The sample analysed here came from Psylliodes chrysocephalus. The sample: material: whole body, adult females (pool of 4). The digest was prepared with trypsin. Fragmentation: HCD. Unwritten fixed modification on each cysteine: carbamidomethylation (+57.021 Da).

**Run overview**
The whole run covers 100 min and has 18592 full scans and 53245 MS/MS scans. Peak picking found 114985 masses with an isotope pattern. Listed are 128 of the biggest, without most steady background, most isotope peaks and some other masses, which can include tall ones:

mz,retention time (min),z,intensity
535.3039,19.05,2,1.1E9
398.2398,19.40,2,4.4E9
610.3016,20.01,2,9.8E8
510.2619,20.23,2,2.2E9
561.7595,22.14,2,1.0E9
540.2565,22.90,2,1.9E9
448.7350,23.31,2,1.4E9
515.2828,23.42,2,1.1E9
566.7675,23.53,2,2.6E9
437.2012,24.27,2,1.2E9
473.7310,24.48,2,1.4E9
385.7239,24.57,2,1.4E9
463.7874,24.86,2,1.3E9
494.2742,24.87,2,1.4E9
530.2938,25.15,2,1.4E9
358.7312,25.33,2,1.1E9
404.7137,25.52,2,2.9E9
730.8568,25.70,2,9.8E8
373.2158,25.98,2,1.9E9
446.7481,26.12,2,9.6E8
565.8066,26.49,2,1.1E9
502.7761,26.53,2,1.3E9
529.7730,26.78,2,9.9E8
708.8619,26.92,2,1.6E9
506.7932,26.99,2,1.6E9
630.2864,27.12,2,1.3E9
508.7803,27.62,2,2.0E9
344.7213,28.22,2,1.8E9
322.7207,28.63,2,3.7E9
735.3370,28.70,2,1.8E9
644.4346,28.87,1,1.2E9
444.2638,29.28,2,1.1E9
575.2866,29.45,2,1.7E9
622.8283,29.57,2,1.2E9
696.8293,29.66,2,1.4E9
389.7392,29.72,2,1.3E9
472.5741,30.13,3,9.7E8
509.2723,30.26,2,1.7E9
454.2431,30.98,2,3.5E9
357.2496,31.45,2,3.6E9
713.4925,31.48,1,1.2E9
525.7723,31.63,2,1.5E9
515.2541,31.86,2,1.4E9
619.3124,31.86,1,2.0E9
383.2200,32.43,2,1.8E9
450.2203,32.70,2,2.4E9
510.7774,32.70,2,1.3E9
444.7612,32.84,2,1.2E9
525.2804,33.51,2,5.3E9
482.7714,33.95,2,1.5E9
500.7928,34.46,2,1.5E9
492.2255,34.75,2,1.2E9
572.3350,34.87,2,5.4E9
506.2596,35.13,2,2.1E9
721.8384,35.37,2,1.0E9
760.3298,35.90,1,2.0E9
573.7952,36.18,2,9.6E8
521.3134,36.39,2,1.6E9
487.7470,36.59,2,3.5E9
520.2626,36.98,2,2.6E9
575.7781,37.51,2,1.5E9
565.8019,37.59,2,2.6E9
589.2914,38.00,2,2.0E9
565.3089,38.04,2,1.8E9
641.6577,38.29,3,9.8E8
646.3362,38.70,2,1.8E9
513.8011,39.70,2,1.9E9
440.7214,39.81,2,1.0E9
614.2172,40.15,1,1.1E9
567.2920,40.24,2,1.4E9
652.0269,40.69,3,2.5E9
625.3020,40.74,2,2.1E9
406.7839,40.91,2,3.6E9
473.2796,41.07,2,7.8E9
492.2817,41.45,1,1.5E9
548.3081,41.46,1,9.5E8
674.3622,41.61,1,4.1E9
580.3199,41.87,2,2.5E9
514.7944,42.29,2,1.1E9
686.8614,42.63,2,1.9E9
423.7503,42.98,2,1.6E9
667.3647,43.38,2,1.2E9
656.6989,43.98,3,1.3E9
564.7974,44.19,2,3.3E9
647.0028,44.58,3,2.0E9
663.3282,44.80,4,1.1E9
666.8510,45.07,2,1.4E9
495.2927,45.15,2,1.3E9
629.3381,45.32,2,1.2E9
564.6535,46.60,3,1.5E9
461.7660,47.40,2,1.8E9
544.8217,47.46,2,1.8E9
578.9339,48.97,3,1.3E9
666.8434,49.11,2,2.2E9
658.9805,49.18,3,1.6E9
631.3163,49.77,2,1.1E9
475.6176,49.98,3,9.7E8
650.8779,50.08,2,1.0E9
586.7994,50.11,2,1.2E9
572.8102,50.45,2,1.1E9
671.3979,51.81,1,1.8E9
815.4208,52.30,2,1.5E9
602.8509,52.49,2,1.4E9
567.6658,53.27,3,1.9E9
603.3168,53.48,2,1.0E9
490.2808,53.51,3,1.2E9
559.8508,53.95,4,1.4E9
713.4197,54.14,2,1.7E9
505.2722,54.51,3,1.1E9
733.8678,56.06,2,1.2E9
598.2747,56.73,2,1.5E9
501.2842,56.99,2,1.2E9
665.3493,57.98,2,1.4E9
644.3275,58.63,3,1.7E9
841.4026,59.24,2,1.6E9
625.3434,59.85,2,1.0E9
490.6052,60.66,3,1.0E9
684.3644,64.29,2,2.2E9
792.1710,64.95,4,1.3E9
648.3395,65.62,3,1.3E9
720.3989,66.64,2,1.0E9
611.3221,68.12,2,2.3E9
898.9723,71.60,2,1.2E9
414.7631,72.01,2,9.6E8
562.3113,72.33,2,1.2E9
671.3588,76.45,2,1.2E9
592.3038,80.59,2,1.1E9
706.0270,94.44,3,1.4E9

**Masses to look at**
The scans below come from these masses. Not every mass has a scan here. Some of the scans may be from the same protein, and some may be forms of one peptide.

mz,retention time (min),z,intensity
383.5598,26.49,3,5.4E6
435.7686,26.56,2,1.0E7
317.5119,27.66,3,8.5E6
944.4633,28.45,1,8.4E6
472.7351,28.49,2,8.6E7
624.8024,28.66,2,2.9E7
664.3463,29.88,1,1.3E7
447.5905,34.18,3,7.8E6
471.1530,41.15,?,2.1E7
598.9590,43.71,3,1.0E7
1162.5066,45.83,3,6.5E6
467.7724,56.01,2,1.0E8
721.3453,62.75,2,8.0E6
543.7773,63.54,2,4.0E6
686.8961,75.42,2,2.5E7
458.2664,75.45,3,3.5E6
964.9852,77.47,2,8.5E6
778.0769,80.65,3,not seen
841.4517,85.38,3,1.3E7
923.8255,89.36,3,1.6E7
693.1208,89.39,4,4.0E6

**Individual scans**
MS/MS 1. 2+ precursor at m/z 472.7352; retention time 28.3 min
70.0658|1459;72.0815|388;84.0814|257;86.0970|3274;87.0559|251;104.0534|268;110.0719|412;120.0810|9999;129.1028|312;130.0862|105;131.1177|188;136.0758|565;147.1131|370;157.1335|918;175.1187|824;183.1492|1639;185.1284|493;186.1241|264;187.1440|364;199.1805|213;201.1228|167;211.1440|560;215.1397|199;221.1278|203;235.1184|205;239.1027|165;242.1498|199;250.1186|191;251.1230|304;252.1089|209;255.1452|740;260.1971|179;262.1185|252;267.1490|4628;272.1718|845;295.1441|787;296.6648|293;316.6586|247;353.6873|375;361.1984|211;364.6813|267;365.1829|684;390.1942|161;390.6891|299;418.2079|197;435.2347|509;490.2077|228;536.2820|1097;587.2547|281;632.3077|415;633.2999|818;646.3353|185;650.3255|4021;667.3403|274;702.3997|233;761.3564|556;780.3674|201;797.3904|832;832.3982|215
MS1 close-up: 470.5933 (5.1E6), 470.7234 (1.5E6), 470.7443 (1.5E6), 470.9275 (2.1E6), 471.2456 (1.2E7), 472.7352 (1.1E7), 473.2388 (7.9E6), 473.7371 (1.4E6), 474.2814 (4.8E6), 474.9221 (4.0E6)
Assignment: FFNTYPR, confident, 98%
Source protein: Uncharacterized protein (PSYICH_LOCUS7289, A0A9P0CZD6)
Ions assigned: 70.0658: imm. P | 87.0559: imm. N | 120.0810: imm. F | 136.0758: imm. Y | 175.1187: y1 | 255.1452: y2-NH3 | 262.1185: FN internal | 267.1490: a2 | 272.1718: y2 | 295.1441: b2 | 316.6586: y5-H2O++ | 390.1942: y6-H2O++ | 390.6891: y6-NH3++ | 418.2079: y3-NH3 | 435.2347: y3 | 536.2820: y4 | 633.2999: y5-NH3 | 650.3255: y5 | 780.3674: y6-NH3 | 797.3904: y6

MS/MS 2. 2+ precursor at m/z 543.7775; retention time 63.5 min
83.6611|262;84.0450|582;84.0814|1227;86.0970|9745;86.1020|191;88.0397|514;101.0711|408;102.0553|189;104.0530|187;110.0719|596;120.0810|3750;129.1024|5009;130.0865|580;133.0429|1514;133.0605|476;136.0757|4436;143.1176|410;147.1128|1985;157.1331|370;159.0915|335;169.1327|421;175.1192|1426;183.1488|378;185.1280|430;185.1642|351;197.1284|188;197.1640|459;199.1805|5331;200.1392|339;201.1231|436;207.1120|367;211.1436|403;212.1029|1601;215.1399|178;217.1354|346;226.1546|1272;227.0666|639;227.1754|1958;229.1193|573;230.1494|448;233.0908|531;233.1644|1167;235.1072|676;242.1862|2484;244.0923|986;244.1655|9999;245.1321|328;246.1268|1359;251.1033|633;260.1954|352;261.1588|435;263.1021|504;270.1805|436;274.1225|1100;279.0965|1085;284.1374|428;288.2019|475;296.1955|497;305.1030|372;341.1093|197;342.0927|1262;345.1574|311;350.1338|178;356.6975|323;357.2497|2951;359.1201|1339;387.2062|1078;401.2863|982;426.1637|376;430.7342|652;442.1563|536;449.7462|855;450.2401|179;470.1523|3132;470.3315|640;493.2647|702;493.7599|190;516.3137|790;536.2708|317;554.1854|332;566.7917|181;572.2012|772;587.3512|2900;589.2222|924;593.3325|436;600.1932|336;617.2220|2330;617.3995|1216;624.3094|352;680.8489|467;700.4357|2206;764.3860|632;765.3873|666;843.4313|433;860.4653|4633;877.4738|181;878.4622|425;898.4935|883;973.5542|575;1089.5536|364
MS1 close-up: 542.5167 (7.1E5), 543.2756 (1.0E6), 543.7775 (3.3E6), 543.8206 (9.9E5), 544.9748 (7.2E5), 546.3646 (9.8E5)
Assignment: [Gln->pyro-Glu]-QDDQFLLPK, confident, 99%
Source protein: Insulin-degrading enzyme (PSYICH_LOCUS4806, A0A9P0CLR2)
Ions assigned: 84.0450: a1 | 84.0814: imm. K-NH3 | 86.0970: imm. L/I | 88.0397: imm. D | 101.0711: imm. Q | 120.0810: imm. F | 129.1024: y1-H2O | 130.0865: y1-NH3 | 147.1128: y1 | 226.1546: y2-H2O | 227.0666: b2 | 244.1655: y2 | 342.0927: b3 | 357.2497: y3 | 359.1201: DDQ internal | 442.1563: a4 | 470.1523: b4 | 470.3315: y4 | 589.2222: a5 | 600.1932: b5-NH3 | 617.2220: b5 | 617.3995: y5
Probably co-isolated: ILCLADIIR, 2+, precursor 543.82. Ions: 175.1192: y1 | 227.1754: b2 | 288.2019: y2 | 387.2062: b3 | 401.2863: y3 | 516.3137: y4 | 587.3512: y5 | 700.4357: y6 | 860.4653: y7 | 973.5542: y8

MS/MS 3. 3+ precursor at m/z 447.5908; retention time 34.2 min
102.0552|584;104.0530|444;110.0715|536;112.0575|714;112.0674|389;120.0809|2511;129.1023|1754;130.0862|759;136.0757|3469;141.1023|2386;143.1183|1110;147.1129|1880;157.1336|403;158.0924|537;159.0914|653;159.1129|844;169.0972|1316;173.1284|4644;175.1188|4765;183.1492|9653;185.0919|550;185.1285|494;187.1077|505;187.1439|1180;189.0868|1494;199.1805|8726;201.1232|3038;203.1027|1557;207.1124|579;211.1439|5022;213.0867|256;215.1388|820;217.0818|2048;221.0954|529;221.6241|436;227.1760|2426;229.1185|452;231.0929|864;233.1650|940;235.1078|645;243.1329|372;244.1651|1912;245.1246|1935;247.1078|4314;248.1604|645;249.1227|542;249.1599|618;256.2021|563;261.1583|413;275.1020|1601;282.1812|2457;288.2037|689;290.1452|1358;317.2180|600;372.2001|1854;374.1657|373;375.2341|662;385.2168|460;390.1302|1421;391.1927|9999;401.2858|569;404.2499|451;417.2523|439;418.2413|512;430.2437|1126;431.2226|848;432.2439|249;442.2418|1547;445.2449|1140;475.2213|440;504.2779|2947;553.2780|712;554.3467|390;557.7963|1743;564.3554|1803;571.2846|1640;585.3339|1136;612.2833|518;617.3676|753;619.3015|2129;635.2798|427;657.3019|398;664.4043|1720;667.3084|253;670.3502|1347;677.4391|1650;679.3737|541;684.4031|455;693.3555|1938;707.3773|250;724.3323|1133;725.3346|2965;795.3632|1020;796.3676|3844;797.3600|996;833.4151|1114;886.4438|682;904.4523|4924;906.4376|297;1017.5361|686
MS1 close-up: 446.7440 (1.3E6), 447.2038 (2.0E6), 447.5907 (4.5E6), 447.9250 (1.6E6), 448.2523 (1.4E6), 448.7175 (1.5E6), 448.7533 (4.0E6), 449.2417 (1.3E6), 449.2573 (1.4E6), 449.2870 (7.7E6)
Assignment: IIPIAYVEGHTK, confident, 99%
Source protein: 5'-nucleotidase domain-containing protein 3 (PSYICH_LOCUS4398, A0A9P0G7T1)
Ions assigned: 102.0552: imm. E | 110.0715: imm. H | 129.1023: y1-H2O | 130.0862: y1-NH3 | 136.0757: imm. Y | 147.1129: y1 | 199.1805: a2 | 221.6241: y4++ | 227.1760: b2 | 248.1604: y2 | 282.1812: PIA internal | 372.2001: y10+++ | 385.2168: y3 | 442.2418: y4 | 445.2449: PIAY internal | 553.2780: y5-H2O | 557.7963: y10++ | 571.2846: y5 | 670.3502: y6 | 833.4151: y7 | 886.4438: y8-H2O | 904.4523: y8 | 1017.5361: y9

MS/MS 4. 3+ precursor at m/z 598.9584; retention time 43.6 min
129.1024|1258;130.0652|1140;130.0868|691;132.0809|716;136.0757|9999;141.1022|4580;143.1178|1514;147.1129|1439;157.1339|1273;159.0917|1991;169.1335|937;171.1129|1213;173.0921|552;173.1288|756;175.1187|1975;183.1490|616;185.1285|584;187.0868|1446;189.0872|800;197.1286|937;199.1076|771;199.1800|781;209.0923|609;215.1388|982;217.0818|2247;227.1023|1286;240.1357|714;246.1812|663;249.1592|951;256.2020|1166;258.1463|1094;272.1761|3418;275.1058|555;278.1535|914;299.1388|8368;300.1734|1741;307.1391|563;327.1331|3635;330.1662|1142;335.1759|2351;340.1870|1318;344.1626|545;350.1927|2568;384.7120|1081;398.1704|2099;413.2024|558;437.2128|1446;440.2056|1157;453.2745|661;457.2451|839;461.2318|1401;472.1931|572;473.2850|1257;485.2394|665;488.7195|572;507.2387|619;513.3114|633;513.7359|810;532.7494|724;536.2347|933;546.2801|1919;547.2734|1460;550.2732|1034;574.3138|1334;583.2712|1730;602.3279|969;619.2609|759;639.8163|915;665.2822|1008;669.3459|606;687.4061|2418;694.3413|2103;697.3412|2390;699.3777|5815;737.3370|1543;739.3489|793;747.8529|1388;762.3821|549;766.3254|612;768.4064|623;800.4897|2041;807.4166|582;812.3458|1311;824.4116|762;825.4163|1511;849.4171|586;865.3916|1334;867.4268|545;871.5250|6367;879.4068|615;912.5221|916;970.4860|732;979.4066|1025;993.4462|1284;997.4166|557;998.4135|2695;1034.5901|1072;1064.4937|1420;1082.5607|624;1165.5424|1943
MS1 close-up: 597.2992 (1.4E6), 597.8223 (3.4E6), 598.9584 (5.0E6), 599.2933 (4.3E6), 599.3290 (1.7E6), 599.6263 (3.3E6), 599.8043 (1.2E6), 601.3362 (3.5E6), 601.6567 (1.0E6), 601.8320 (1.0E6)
Assignment: LWSEITAQQYHFDR as its M+1 isotope, confident, 99%
Source protein: Insulin-degrading enzyme (PSYICH_LOCUS4806, A0A9P0CLR2)
Ions assigned: 136.0757: imm. Y | 159.0917: imm. W | 175.1187: y1 | 272.1761: a2 | 300.1734: b2 | 330.1662: SEI internal | 437.2128: y3 | 488.7195: y7-NH3++ | 532.7494: y8++ | 583.2712: y9++ | 639.8163: y10++ | 737.3370: y5 | 739.3489: y12-NH3++ | 747.8529: y12++ | 865.3916: y6 | 993.4462: y7 | 1064.4937: y8 | 1165.5424: y9

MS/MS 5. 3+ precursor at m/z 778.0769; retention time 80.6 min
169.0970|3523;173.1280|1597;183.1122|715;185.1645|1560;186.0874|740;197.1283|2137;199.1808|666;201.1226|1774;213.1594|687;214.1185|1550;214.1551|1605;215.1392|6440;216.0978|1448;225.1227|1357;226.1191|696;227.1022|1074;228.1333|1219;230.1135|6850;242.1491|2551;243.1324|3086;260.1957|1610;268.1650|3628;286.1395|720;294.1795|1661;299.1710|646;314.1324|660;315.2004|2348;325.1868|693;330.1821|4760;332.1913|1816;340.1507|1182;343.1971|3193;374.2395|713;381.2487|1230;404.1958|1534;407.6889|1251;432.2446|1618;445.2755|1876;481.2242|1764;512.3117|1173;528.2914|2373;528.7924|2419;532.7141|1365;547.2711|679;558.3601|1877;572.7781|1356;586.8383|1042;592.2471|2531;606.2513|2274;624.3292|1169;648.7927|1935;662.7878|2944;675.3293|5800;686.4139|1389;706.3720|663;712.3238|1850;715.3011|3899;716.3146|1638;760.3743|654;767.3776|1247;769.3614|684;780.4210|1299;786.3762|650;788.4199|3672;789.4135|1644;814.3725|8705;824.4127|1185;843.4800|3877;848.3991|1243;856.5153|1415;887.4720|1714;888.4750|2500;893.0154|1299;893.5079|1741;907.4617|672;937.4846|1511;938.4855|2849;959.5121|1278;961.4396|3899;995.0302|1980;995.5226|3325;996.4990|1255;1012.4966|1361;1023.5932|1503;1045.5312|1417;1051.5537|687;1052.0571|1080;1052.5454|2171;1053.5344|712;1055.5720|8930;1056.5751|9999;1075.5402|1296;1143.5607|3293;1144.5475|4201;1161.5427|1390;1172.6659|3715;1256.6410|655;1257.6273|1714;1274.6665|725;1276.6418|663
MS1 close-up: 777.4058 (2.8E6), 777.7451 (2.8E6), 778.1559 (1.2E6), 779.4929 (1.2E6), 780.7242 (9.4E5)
Assignment: unidentified

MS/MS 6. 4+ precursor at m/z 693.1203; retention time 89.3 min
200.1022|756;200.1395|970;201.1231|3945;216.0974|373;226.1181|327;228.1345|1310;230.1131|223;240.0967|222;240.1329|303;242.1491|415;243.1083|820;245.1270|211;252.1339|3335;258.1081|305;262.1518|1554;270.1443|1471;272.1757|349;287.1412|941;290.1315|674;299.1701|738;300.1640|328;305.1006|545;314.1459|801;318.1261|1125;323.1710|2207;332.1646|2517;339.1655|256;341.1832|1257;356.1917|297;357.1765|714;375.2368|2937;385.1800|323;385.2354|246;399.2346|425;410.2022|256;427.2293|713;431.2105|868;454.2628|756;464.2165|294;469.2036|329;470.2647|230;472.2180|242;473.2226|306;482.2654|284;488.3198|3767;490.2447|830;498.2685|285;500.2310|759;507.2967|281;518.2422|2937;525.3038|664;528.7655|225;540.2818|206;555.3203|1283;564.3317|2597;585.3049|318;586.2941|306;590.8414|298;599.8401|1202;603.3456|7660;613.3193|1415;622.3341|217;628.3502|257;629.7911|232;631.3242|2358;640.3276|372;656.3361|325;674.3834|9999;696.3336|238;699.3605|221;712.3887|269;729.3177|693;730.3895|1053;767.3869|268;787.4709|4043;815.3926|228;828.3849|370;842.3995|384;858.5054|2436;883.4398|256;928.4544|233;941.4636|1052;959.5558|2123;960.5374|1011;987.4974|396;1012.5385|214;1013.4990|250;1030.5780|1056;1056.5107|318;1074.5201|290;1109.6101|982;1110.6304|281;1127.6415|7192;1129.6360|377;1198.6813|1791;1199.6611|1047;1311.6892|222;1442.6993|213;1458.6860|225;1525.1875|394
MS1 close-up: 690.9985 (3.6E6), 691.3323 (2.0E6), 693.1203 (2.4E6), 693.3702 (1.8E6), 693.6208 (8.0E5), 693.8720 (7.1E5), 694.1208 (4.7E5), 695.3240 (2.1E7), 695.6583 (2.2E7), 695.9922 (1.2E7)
Assignment: SLMWIVEQSAAQNIAPATALADIVSR[Methyl], unlikely, 30%; else SLMWIVEQSAAQNIAPATALAD[Methyl]IVSR, unlikely, 5%; else anything else, likely, 65%
The fragments leave the site open.
Source protein: Uncharacterized protein (PSYICH_LOCUS7289, A0A9P0CZD6), if the peptide is right
Ions assigned under the best match: 200.1022: AQ internal | 200.1395: NI-CO internal | 201.1231: b2 | 216.0974: QS internal | 228.1345: NI internal | 230.1131: SAA internal | 240.0967: EQ-H2O internal | 240.1329: APA internal | 243.1083: QN internal | 252.1339: PAT-H2O internal | 258.1081: EQ internal | 270.1443: PAT internal | 290.1315: MW-CO internal | 299.1701: NIA internal | 314.1459: AQN internal | 318.1261: MW internal | 332.1646: b3 | 339.1655: VEQ-H2O internal | 341.1832: APAT internal | 356.1917: QNI internal | 357.1765: VEQ internal | 375.2368: y3 | 385.1800: AAQN internal | 385.2354: y7-H2O++ | 427.2293: AQNI internal | 431.2105: LMW internal | 454.2628: PATAL internal | 470.2647: IVEQ internal | 488.3198: y4 | 490.2447: a4 | 500.2310: b4-H2O | 518.2422: b4 | 525.3038: PATALA internal | 555.3203: y11-H2O++ | 564.3317: y11++ | 590.8414: y12-H2O++ | 599.8401: y12++ | 603.3456: y5 | 613.3193: b5-H2O | 631.3242: b5 | 674.3834: y6 | 712.3887: b6-H2O | 730.3895: b6 | 787.4709: y7 | 858.5054: y8 | 959.5558: y9 | 987.4974: b8 | 1030.5780: y10 | 1056.5107: b9-H2O | 1074.5201: b9 | 1109.6101: y11-H2O | 1110.6304: y11-NH3 | 1127.6415: y11 | 1198.6813: y12 | 1458.6860: b13

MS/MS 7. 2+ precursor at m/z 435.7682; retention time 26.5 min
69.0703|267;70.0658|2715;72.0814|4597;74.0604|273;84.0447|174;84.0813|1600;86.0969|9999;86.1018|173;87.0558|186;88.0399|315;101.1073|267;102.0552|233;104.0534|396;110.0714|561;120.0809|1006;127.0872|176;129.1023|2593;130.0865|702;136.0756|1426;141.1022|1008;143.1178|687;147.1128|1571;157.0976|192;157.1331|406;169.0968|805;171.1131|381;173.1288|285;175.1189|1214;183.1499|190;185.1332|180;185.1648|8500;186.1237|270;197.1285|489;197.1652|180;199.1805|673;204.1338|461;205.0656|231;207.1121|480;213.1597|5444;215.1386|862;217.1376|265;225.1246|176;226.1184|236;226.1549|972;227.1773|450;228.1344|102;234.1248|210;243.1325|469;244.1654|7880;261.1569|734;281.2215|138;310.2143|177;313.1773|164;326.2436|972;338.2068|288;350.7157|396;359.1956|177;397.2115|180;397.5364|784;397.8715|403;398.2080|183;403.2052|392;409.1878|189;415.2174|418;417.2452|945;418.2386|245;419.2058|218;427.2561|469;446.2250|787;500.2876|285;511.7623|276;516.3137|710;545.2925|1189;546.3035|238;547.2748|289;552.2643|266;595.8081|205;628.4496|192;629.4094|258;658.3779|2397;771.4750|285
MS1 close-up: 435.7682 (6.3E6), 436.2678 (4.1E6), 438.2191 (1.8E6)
Assignment: VLLVSDPK, confident, 99%
Source protein: Insulin-degrading enzyme (PSYICH_LOCUS4806, A0A9P0CLR2)
Ions assigned: 70.0658: imm. P | 72.0814: imm. V | 84.0813: imm. K-NH3 | 86.0969: imm. L/I | 88.0399: imm. D | 101.1073: imm. K | 129.1023: y1-H2O | 130.0865: y1-NH3 | 147.1128: y1 | 185.1648: a2 | 199.1805: LL-CO internal | 213.1597: b2 | 226.1549: y2-H2O | 227.1773: LL internal | 244.1654: y2 | 326.2436: b3 | 359.1956: y3 | 415.2174: LVSD internal | 427.2561: precursor-NH3++ | 446.2250: y4 | 545.2925: y5 | 658.3779: y6

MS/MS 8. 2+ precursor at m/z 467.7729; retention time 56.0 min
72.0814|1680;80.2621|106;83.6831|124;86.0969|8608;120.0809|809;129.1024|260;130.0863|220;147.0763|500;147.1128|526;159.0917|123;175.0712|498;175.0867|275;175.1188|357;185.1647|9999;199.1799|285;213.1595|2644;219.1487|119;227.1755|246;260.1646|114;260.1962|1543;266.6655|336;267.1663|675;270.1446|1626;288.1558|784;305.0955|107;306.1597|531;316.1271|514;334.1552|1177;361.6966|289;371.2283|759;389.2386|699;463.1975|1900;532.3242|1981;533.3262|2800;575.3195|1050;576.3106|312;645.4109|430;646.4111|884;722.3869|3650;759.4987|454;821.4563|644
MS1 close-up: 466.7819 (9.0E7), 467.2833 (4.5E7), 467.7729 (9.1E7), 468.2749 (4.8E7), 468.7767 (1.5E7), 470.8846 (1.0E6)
Assignment: LVFWEIK, confident, 99%
Source protein: Uncharacterized protein (PSYICH_LOCUS7289, A0A9P0CZD6)
Ions assigned: 72.0814: imm. V | 86.0969: imm. L/I | 120.0809: imm. F | 129.1024: y1-H2O | 130.0863: y1-NH3 | 147.1128: y1 | 159.0917: imm. W | 185.1647: a2 | 213.1595: b2 | 260.1962: y2 | 306.1597: FW-CO internal | 316.1271: WE internal | 334.1552: FW internal | 361.6966: y5++ | 371.2283: y3-H2O | 389.2386: y3 | 463.1975: FWE internal | 575.3195: y4 | 722.3869: y5 | 821.4563: y6

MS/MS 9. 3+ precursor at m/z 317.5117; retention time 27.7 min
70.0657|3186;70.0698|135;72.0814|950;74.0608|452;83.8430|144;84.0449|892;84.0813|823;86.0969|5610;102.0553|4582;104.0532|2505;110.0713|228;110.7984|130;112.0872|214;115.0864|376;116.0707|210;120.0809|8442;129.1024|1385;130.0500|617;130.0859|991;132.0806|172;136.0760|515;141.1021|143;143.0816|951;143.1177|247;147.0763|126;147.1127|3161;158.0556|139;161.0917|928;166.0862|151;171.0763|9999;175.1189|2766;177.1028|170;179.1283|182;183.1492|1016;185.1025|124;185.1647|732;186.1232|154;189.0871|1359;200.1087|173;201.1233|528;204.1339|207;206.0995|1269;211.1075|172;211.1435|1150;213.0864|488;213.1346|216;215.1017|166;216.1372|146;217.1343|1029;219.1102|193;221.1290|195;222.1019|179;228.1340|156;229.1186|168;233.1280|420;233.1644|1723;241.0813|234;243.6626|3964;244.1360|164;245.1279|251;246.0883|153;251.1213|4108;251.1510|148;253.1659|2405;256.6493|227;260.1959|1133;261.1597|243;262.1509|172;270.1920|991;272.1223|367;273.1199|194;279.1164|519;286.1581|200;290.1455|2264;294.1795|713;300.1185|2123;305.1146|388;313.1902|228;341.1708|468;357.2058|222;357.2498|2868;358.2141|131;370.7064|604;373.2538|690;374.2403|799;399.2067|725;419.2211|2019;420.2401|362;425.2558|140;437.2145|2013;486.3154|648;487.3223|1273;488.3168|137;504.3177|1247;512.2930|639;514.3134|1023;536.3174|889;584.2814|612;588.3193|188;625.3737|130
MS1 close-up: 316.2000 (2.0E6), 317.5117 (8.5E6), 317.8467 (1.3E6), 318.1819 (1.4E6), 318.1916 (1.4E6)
Assignment: LRPFFDR, confident, 99%
Source protein: 5'-nucleotidase domain-containing protein 3 (PSYICH_LOCUS4398, A0A9P0G7T1)
Ions assigned: 70.0657: imm. P | 86.0969: imm. L/I | 112.0872: imm. R-NH3 | 120.0809: imm. F | 175.1189: y1 | 219.1102: y3++ | 253.1659: b2-NH3 | 270.1920: b2 | 273.1199: y2-NH3 | 290.1455: y2 | 341.1708: y5++ | 419.2211: y6++ | 437.2145: y3 | 486.3154: a4 | 514.3134: b4 | 584.2814: y4

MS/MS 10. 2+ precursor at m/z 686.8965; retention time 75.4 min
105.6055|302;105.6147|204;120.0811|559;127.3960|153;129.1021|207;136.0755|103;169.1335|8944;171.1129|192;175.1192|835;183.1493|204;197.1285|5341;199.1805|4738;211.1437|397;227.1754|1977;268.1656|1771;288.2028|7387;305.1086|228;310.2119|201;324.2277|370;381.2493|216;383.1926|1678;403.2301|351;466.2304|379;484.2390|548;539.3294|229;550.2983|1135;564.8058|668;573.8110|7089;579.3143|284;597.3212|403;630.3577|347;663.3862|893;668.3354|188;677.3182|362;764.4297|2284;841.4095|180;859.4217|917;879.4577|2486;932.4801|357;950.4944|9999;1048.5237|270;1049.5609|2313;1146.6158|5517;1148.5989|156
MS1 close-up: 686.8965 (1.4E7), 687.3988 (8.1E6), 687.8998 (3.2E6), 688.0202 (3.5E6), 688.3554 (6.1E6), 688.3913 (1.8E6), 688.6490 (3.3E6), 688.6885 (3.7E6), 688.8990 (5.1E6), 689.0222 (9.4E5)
Assignment: ILPVADTIFDLR, confident, 99%
Source protein: Aldose 1-epimerase (PSYICH_LOCUS1773, A0A9P0CHR0)
Ions assigned: 120.0811: imm. F | 169.1335: PV-CO internal | 171.1129: VA internal | 175.1192: y1 | 183.1493: LP-CO internal | 197.1285: PV internal | 199.1805: a2 | 211.1437: LP internal | 227.1754: b2 | 268.1656: PVA internal | 288.2028: y2 | 310.2119: LPV internal | 324.2277: b3 | 381.2493: LPVA internal | 383.1926: PVAD internal | 403.2301: y3 | 484.2390: PVADT internal | 550.2983: y4 | 564.8058: y10-H2O++ | 573.8110: y10++ | 597.3212: PVADTI internal | 630.3577: y11++ | 663.3862: y5 | 764.4297: y6 | 879.4577: y7 | 932.4801: y8-H2O | 950.4944: y8 | 1049.5609: y9 | 1146.6158: y10

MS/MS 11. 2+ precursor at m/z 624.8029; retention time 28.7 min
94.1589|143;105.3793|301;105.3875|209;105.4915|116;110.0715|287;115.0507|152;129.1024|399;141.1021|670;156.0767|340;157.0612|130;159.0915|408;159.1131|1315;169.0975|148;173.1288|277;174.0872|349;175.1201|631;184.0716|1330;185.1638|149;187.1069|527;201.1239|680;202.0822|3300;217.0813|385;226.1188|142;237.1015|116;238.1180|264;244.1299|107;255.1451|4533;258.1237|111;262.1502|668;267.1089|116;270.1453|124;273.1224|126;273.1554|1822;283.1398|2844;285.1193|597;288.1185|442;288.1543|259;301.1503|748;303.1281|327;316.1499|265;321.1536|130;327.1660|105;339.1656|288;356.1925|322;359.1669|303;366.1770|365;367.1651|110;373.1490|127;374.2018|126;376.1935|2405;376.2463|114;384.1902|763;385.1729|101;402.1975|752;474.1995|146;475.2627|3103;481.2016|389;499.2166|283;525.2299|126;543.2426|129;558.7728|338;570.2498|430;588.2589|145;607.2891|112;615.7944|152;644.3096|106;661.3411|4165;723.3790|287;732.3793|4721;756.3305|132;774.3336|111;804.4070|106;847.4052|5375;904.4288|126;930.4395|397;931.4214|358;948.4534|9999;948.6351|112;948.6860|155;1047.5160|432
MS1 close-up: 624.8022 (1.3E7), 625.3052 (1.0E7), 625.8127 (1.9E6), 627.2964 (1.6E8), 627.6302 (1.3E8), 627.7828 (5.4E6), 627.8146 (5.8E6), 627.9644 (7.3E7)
Assignment: GGSVTDAWVNSR, confident, 99%
Source protein: Uncharacterized protein (PSYICH_LOCUS7289, A0A9P0CZD6)
Ions assigned: 115.0507: b2 | 159.0915: imm. W | 159.1131: SV-CO internal | 169.0975: SV-H2O internal | 173.1288: VT-CO internal | 174.0872: a3 | 175.1201: y1 | 184.0716: b3-H2O | 187.1069: SV internal | 201.1239: VT internal | 202.0822: b3 | 217.0813: TD internal | 226.1188: GSV-H2O internal | 244.1299: GSV internal | 258.1237: AW internal | 262.1502: y2 | 270.1453: SVT-H2O internal | 273.1554: a4 | 283.1398: b4-H2O | 288.1185: TDA internal | 288.1543: SVT internal | 301.1503: b4 | 316.1499: VTD internal | 359.1669: y3-NH3 | 373.1490: DAW internal | 374.2018: a5 | 376.1935: y3 | 384.1902: b5-H2O | 402.1975: b5 | 474.1995: TDAW internal | 475.2627: y4 | 499.2166: b6-H2O | 558.7728: y10-H2O++ | 570.2498: b7-H2O | 588.2589: b7 | 615.7944: precursor-H2O++ | 644.3096: y5-NH3 | 661.3411: y5 | 732.3793: y6 | 756.3305: b8-H2O | 774.3336: b8 | 847.4052: y7 | 930.4395: y8-H2O | 931.4214: y8-NH3 | 948.4534: y8 | 1047.5160: y9

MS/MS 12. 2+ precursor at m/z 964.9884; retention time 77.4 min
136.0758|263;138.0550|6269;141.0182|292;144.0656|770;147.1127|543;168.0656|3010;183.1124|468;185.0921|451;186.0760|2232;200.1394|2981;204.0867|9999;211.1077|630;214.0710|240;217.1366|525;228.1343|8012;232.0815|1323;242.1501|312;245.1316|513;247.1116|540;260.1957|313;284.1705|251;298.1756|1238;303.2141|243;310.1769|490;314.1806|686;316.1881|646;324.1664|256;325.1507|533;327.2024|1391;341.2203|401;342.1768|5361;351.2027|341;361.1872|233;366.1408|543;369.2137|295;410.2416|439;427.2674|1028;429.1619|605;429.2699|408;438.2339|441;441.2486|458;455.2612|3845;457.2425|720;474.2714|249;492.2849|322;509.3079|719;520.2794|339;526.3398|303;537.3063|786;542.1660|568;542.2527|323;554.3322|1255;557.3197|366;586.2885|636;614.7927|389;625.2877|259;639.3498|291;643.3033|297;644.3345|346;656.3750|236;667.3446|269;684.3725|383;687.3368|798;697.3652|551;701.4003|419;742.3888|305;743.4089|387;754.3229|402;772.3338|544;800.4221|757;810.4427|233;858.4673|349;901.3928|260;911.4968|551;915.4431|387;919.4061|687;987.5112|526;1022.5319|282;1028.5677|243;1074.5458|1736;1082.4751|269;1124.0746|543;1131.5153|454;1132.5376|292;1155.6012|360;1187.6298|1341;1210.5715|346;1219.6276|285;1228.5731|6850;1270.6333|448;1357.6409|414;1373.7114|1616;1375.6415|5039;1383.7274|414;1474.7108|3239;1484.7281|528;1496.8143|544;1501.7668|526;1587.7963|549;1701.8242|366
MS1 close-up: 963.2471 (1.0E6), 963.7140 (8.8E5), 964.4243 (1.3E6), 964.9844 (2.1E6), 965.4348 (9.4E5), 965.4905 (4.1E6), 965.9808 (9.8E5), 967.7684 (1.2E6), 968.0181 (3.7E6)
Assignment: NLNIVFPSEDLTEFYK, confident, 99%
Source protein: Insulin-degrading enzyme (PSYICH_LOCUS4806, A0A9P0CLR2)
Ions assigned: 136.0758: imm. Y | 147.1127: y1 | 185.0921: PS internal | 200.1394: a2 | 211.1077: b2-NH3 | 228.1343: b2 | 310.1769: y2 | 314.1806: a3 | 324.1664: b3-H2O | 325.1507: b3-NH3 | 327.2024: NIV internal | 341.2203: LNI internal | 342.1768: b3 | 427.2674: a4 | 429.1619: PSED internal | 438.2339: b4-NH3 | 455.2612: b4 | 457.2425: y3 | 474.2714: NIVF internal | 537.3063: b5-NH3 | 554.3322: b5 | 586.2885: y4 | 614.7927: y10++ | 684.3725: b6-NH3 | 687.3368: y5 | 701.4003: b6 | 800.4221: y6 | 915.4431: y7 | 1131.5153: y9 | 1210.5715: y10-H2O | 1228.5731: y10 | 1357.6409: y11-H2O | 1375.6415: y11 | 1474.7108: y12 | 1587.7963: y13 | 1701.8242: y14

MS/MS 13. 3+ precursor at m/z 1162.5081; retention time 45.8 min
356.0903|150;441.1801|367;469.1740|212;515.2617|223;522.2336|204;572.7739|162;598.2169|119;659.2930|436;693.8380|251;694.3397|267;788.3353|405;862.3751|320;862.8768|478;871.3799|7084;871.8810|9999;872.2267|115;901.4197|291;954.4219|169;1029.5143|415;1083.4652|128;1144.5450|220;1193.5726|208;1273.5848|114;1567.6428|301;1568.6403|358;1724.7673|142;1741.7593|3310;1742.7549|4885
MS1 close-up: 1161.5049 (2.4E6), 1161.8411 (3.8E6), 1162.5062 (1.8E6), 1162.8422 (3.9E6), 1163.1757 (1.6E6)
Assignment: none found

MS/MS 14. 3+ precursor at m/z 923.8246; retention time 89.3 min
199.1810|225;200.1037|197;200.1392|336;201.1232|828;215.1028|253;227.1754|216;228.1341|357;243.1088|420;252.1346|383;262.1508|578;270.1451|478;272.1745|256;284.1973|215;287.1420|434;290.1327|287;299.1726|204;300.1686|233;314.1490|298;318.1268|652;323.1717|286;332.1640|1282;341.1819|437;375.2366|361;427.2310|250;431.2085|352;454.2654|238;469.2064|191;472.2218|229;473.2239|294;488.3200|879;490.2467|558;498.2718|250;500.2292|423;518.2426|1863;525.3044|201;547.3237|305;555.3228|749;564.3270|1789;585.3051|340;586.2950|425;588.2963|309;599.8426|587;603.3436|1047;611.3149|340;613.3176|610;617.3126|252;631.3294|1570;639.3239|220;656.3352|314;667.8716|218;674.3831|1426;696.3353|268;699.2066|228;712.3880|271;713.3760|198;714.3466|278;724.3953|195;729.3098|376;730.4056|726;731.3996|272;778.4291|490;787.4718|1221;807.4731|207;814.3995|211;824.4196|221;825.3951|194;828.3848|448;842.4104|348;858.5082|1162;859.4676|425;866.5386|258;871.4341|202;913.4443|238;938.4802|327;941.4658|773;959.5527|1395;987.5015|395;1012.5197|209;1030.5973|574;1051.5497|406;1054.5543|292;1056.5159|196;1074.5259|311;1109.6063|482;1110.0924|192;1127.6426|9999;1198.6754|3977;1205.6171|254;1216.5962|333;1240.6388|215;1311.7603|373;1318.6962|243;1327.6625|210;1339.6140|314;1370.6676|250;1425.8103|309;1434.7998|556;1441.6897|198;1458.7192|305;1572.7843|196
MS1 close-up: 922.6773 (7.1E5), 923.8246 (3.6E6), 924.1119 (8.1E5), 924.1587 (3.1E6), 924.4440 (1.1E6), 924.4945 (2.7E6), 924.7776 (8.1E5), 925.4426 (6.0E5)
Assignment: SLMWIVEQSAAQNIAPATALADIVSR[Methyl], possible, 40%; else SLMWIVEQSAAQNIAPATALAD[Methyl]IVSR, unlikely, 20%; else anything else, possible, 40%
The fragments leave the site open.
Source protein: Uncharacterized protein (PSYICH_LOCUS7289, A0A9P0CZD6), if the peptide is right
Ions assigned under the best match: 200.1037: AQ internal | 200.1392: NI-CO internal | 201.1232: b2 | 228.1341: NI internal | 243.1088: QN internal | 252.1346: PAT-H2O internal | 270.1451: PAT internal | 272.1745: WI-CO internal | 290.1327: MW-CO internal | 299.1726: NIA internal | 300.1686: WI internal | 314.1490: b3-H2O | 318.1268: MW internal | 332.1640: b3 | 341.1819: APAT internal | 375.2366: y3 | 427.2310: AQNI internal | 431.2085: LMW internal | 454.2654: PATAL internal | 488.3200: y4 | 490.2467: a4 | 500.2292: b4-H2O | 518.2426: b4 | 525.3044: PATALA internal | 555.3228: y11-H2O++ | 564.3270: y11++ | 599.8426: y12++ | 603.3436: y5 | 613.3176: b5-H2O | 631.3294: b5 | 674.3831: y6 | 712.3880: b6-H2O | 730.4056: b6 | 787.4718: y7 | 858.5082: y8 | 959.5527: y9 | 987.5015: b8 | 1030.5973: y10 | 1056.5159: b9-H2O | 1074.5259: b9 | 1127.6426: y11 | 1198.6754: y12 | 1216.5962: b11 | 1311.7603: y13 | 1425.8103: y14 | 1441.6897: b13-NH3 | 1458.7192: b13

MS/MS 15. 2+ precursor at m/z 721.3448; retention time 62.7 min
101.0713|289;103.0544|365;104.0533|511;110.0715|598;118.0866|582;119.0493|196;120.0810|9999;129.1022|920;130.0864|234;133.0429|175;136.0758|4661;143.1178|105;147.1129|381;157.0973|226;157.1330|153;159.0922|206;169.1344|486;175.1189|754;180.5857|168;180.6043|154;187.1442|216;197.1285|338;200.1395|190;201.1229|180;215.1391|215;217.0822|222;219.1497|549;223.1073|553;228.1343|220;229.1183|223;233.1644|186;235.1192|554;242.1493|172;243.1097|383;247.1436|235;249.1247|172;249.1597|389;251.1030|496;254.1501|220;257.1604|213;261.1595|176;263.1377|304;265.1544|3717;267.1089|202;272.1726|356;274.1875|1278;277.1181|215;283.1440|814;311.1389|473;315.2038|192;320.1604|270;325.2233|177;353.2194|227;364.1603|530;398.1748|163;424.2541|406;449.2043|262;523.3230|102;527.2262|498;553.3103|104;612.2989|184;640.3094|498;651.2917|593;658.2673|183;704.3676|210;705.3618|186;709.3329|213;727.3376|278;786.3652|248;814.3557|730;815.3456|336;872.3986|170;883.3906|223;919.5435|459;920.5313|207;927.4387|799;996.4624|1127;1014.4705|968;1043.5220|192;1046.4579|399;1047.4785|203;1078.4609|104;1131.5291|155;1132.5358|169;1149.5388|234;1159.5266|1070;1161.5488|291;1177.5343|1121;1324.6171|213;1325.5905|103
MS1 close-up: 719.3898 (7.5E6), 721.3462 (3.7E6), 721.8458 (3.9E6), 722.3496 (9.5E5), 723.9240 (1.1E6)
Assignment: GVMPHEYISYFV, confident, 99%
Source protein: 5'-nucleotidase domain-containing protein 3 (PSYICH_LOCUS4398, A0A9P0G7T1)
Ions assigned: 104.0533: imm. M | 110.0715: imm. H | 118.0866: y1 | 120.0810: imm. F | 129.1022: a2 | 136.0758: imm. Y | 157.0973: b2 | 201.1229: IS internal | 223.1073: SY-CO internal | 235.1192: PH internal | 247.1436: y2-H2O | 251.1030: SY internal | 265.1544: y2 | 267.1089: HE internal | 283.1440: YF-CO internal | 311.1389: YF internal | 364.1603: PHE internal | 527.2262: PHEY internal | 640.3094: PHEYI internal | 651.2917: b6 | 727.3376: PHEYIS internal | 786.3652: a7 | 814.3557: b7 | 927.4387: b8 | 996.4624: b9-H2O | 1014.4705: b9 | 1149.5388: a10 | 1159.5266: b10-H2O | 1177.5343: b10

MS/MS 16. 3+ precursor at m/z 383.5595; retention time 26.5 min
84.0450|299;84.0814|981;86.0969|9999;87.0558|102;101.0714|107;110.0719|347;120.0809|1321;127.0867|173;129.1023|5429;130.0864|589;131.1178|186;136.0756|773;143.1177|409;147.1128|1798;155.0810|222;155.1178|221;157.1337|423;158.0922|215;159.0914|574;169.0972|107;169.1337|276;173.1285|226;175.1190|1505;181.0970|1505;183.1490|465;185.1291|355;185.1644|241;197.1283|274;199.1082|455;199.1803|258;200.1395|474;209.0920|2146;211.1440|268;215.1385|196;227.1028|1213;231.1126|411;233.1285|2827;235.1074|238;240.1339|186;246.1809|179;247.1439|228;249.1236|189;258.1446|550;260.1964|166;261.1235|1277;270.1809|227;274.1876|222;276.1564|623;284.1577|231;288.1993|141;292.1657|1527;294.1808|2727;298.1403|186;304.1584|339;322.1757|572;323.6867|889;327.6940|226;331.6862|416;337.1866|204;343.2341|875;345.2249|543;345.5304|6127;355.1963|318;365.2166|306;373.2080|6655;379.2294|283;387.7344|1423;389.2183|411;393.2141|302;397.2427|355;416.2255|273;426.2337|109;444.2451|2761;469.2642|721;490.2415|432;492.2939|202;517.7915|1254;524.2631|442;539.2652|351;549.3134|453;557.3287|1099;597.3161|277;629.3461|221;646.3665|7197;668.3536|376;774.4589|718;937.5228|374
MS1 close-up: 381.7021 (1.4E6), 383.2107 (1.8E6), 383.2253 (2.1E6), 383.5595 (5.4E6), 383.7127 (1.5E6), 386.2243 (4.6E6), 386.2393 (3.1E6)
Assignment: LPYKPGFAVR as its M+1 isotope, confident, 99%
Source protein: 5'-nucleotidase domain-containing protein 3 (PSYICH_LOCUS4398, A0A9P0G7T1)
Ions assigned: 84.0814: imm. K-NH3 | 86.0969: imm. L/I | 120.0809: imm. F | 136.0756: imm. Y | 158.0922: y1-NH3 | 175.1190: y1 | 183.1490: a2 | 211.1440: b2 | 274.1876: y2 | 323.6867: y6++ | 345.2249: y3 | 345.5304: y9+++ | 387.7344: y7++ | 389.2183: PYK internal | 469.2642: y8++ | 492.2939: y4 | 517.7915: y9++ | 549.3134: y5 | 629.3461: y6-NH3 | 646.3665: y6 | 774.4589: y7 | 937.5228: y8

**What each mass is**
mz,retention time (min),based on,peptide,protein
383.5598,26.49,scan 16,LPYKPGFAVR as its M+1 isotope,5'-nucleotidase domain-containing protein 3 (A0A9P0G7T1)
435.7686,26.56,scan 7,VLLVSDPK,Insulin-degrading enzyme (A0A9P0CLR2)
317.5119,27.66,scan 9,LRPFFDR,5'-nucleotidase domain-containing protein 3 (A0A9P0G7T1)
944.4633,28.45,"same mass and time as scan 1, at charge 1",FFNTYPR,Uncharacterized protein (A0A9P0CZD6)
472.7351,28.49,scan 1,FFNTYPR,Uncharacterized protein (A0A9P0CZD6)
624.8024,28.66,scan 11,GGSVTDAWVNSR,Uncharacterized protein (A0A9P0CZD6)
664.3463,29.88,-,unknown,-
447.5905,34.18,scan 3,IIPIAYVEGHTK,5'-nucleotidase domain-containing protein 3 (A0A9P0G7T1)
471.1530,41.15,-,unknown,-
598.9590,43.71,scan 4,LWSEITAQQYHFDR as its M+1 isotope,Insulin-degrading enzyme (A0A9P0CLR2)
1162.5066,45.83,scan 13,unknown,-
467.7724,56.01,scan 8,LVFWEIK,Uncharacterized protein (A0A9P0CZD6)
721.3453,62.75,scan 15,GVMPHEYISYFV,5'-nucleotidase domain-containing protein 3 (A0A9P0G7T1)
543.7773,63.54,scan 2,[Gln->pyro-Glu]-QDDQFLLPK,Insulin-degrading enzyme (A0A9P0CLR2)
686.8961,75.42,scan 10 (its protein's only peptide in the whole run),ILPVADTIFDLR,Aldose 1-epimerase (A0A9P0CHR0) (rests on one peptide)
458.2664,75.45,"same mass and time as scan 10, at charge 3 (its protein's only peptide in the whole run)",ILPVADTIFDLR,Aldose 1-epimerase (A0A9P0CHR0) (rests on one peptide)
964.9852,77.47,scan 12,NLNIVFPSEDLTEFYK,Insulin-degrading enzyme (A0A9P0CLR2)
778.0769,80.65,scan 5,unknown,-
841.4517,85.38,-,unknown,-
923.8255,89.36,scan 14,SLMWIVEQSAAQNIAPATALADIVSR[Methyl] (only a guess),"Uncharacterized protein (A0A9P0CZD6), if the peptide is right"
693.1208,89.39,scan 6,SLMWIVEQSAAQNIAPATALADIVSR[Methyl] (only a guess),"Uncharacterized protein (A0A9P0CZD6), if the peptide is right"

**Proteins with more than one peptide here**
- Scans 1, 8 and 11: 3 peptides of Uncharacterized protein (PSYICH_LOCUS7289, A0A9P0CZD6). These scans cover residues 201-207, 233-244 and 269-275 of its 485 residues. Scans 6 and 14 may belong here too.
- Scans 2, 4, 7 and 12: 4 peptides of Insulin-degrading enzyme (PSYICH_LOCUS4806, A0A9P0CLR2). These scans cover residues 81-88, 318-333, 569-577 and 913-926 of its 1021 residues.
- Scans 3, 9, 15 and 16: 4 peptides of 5'-nucleotidase domain-containing protein 3 (PSYICH_LOCUS4398, A0A9P0G7T1). These scans cover residues 117-126, 171-182, 262-268 and 503-514 of its 514 residues.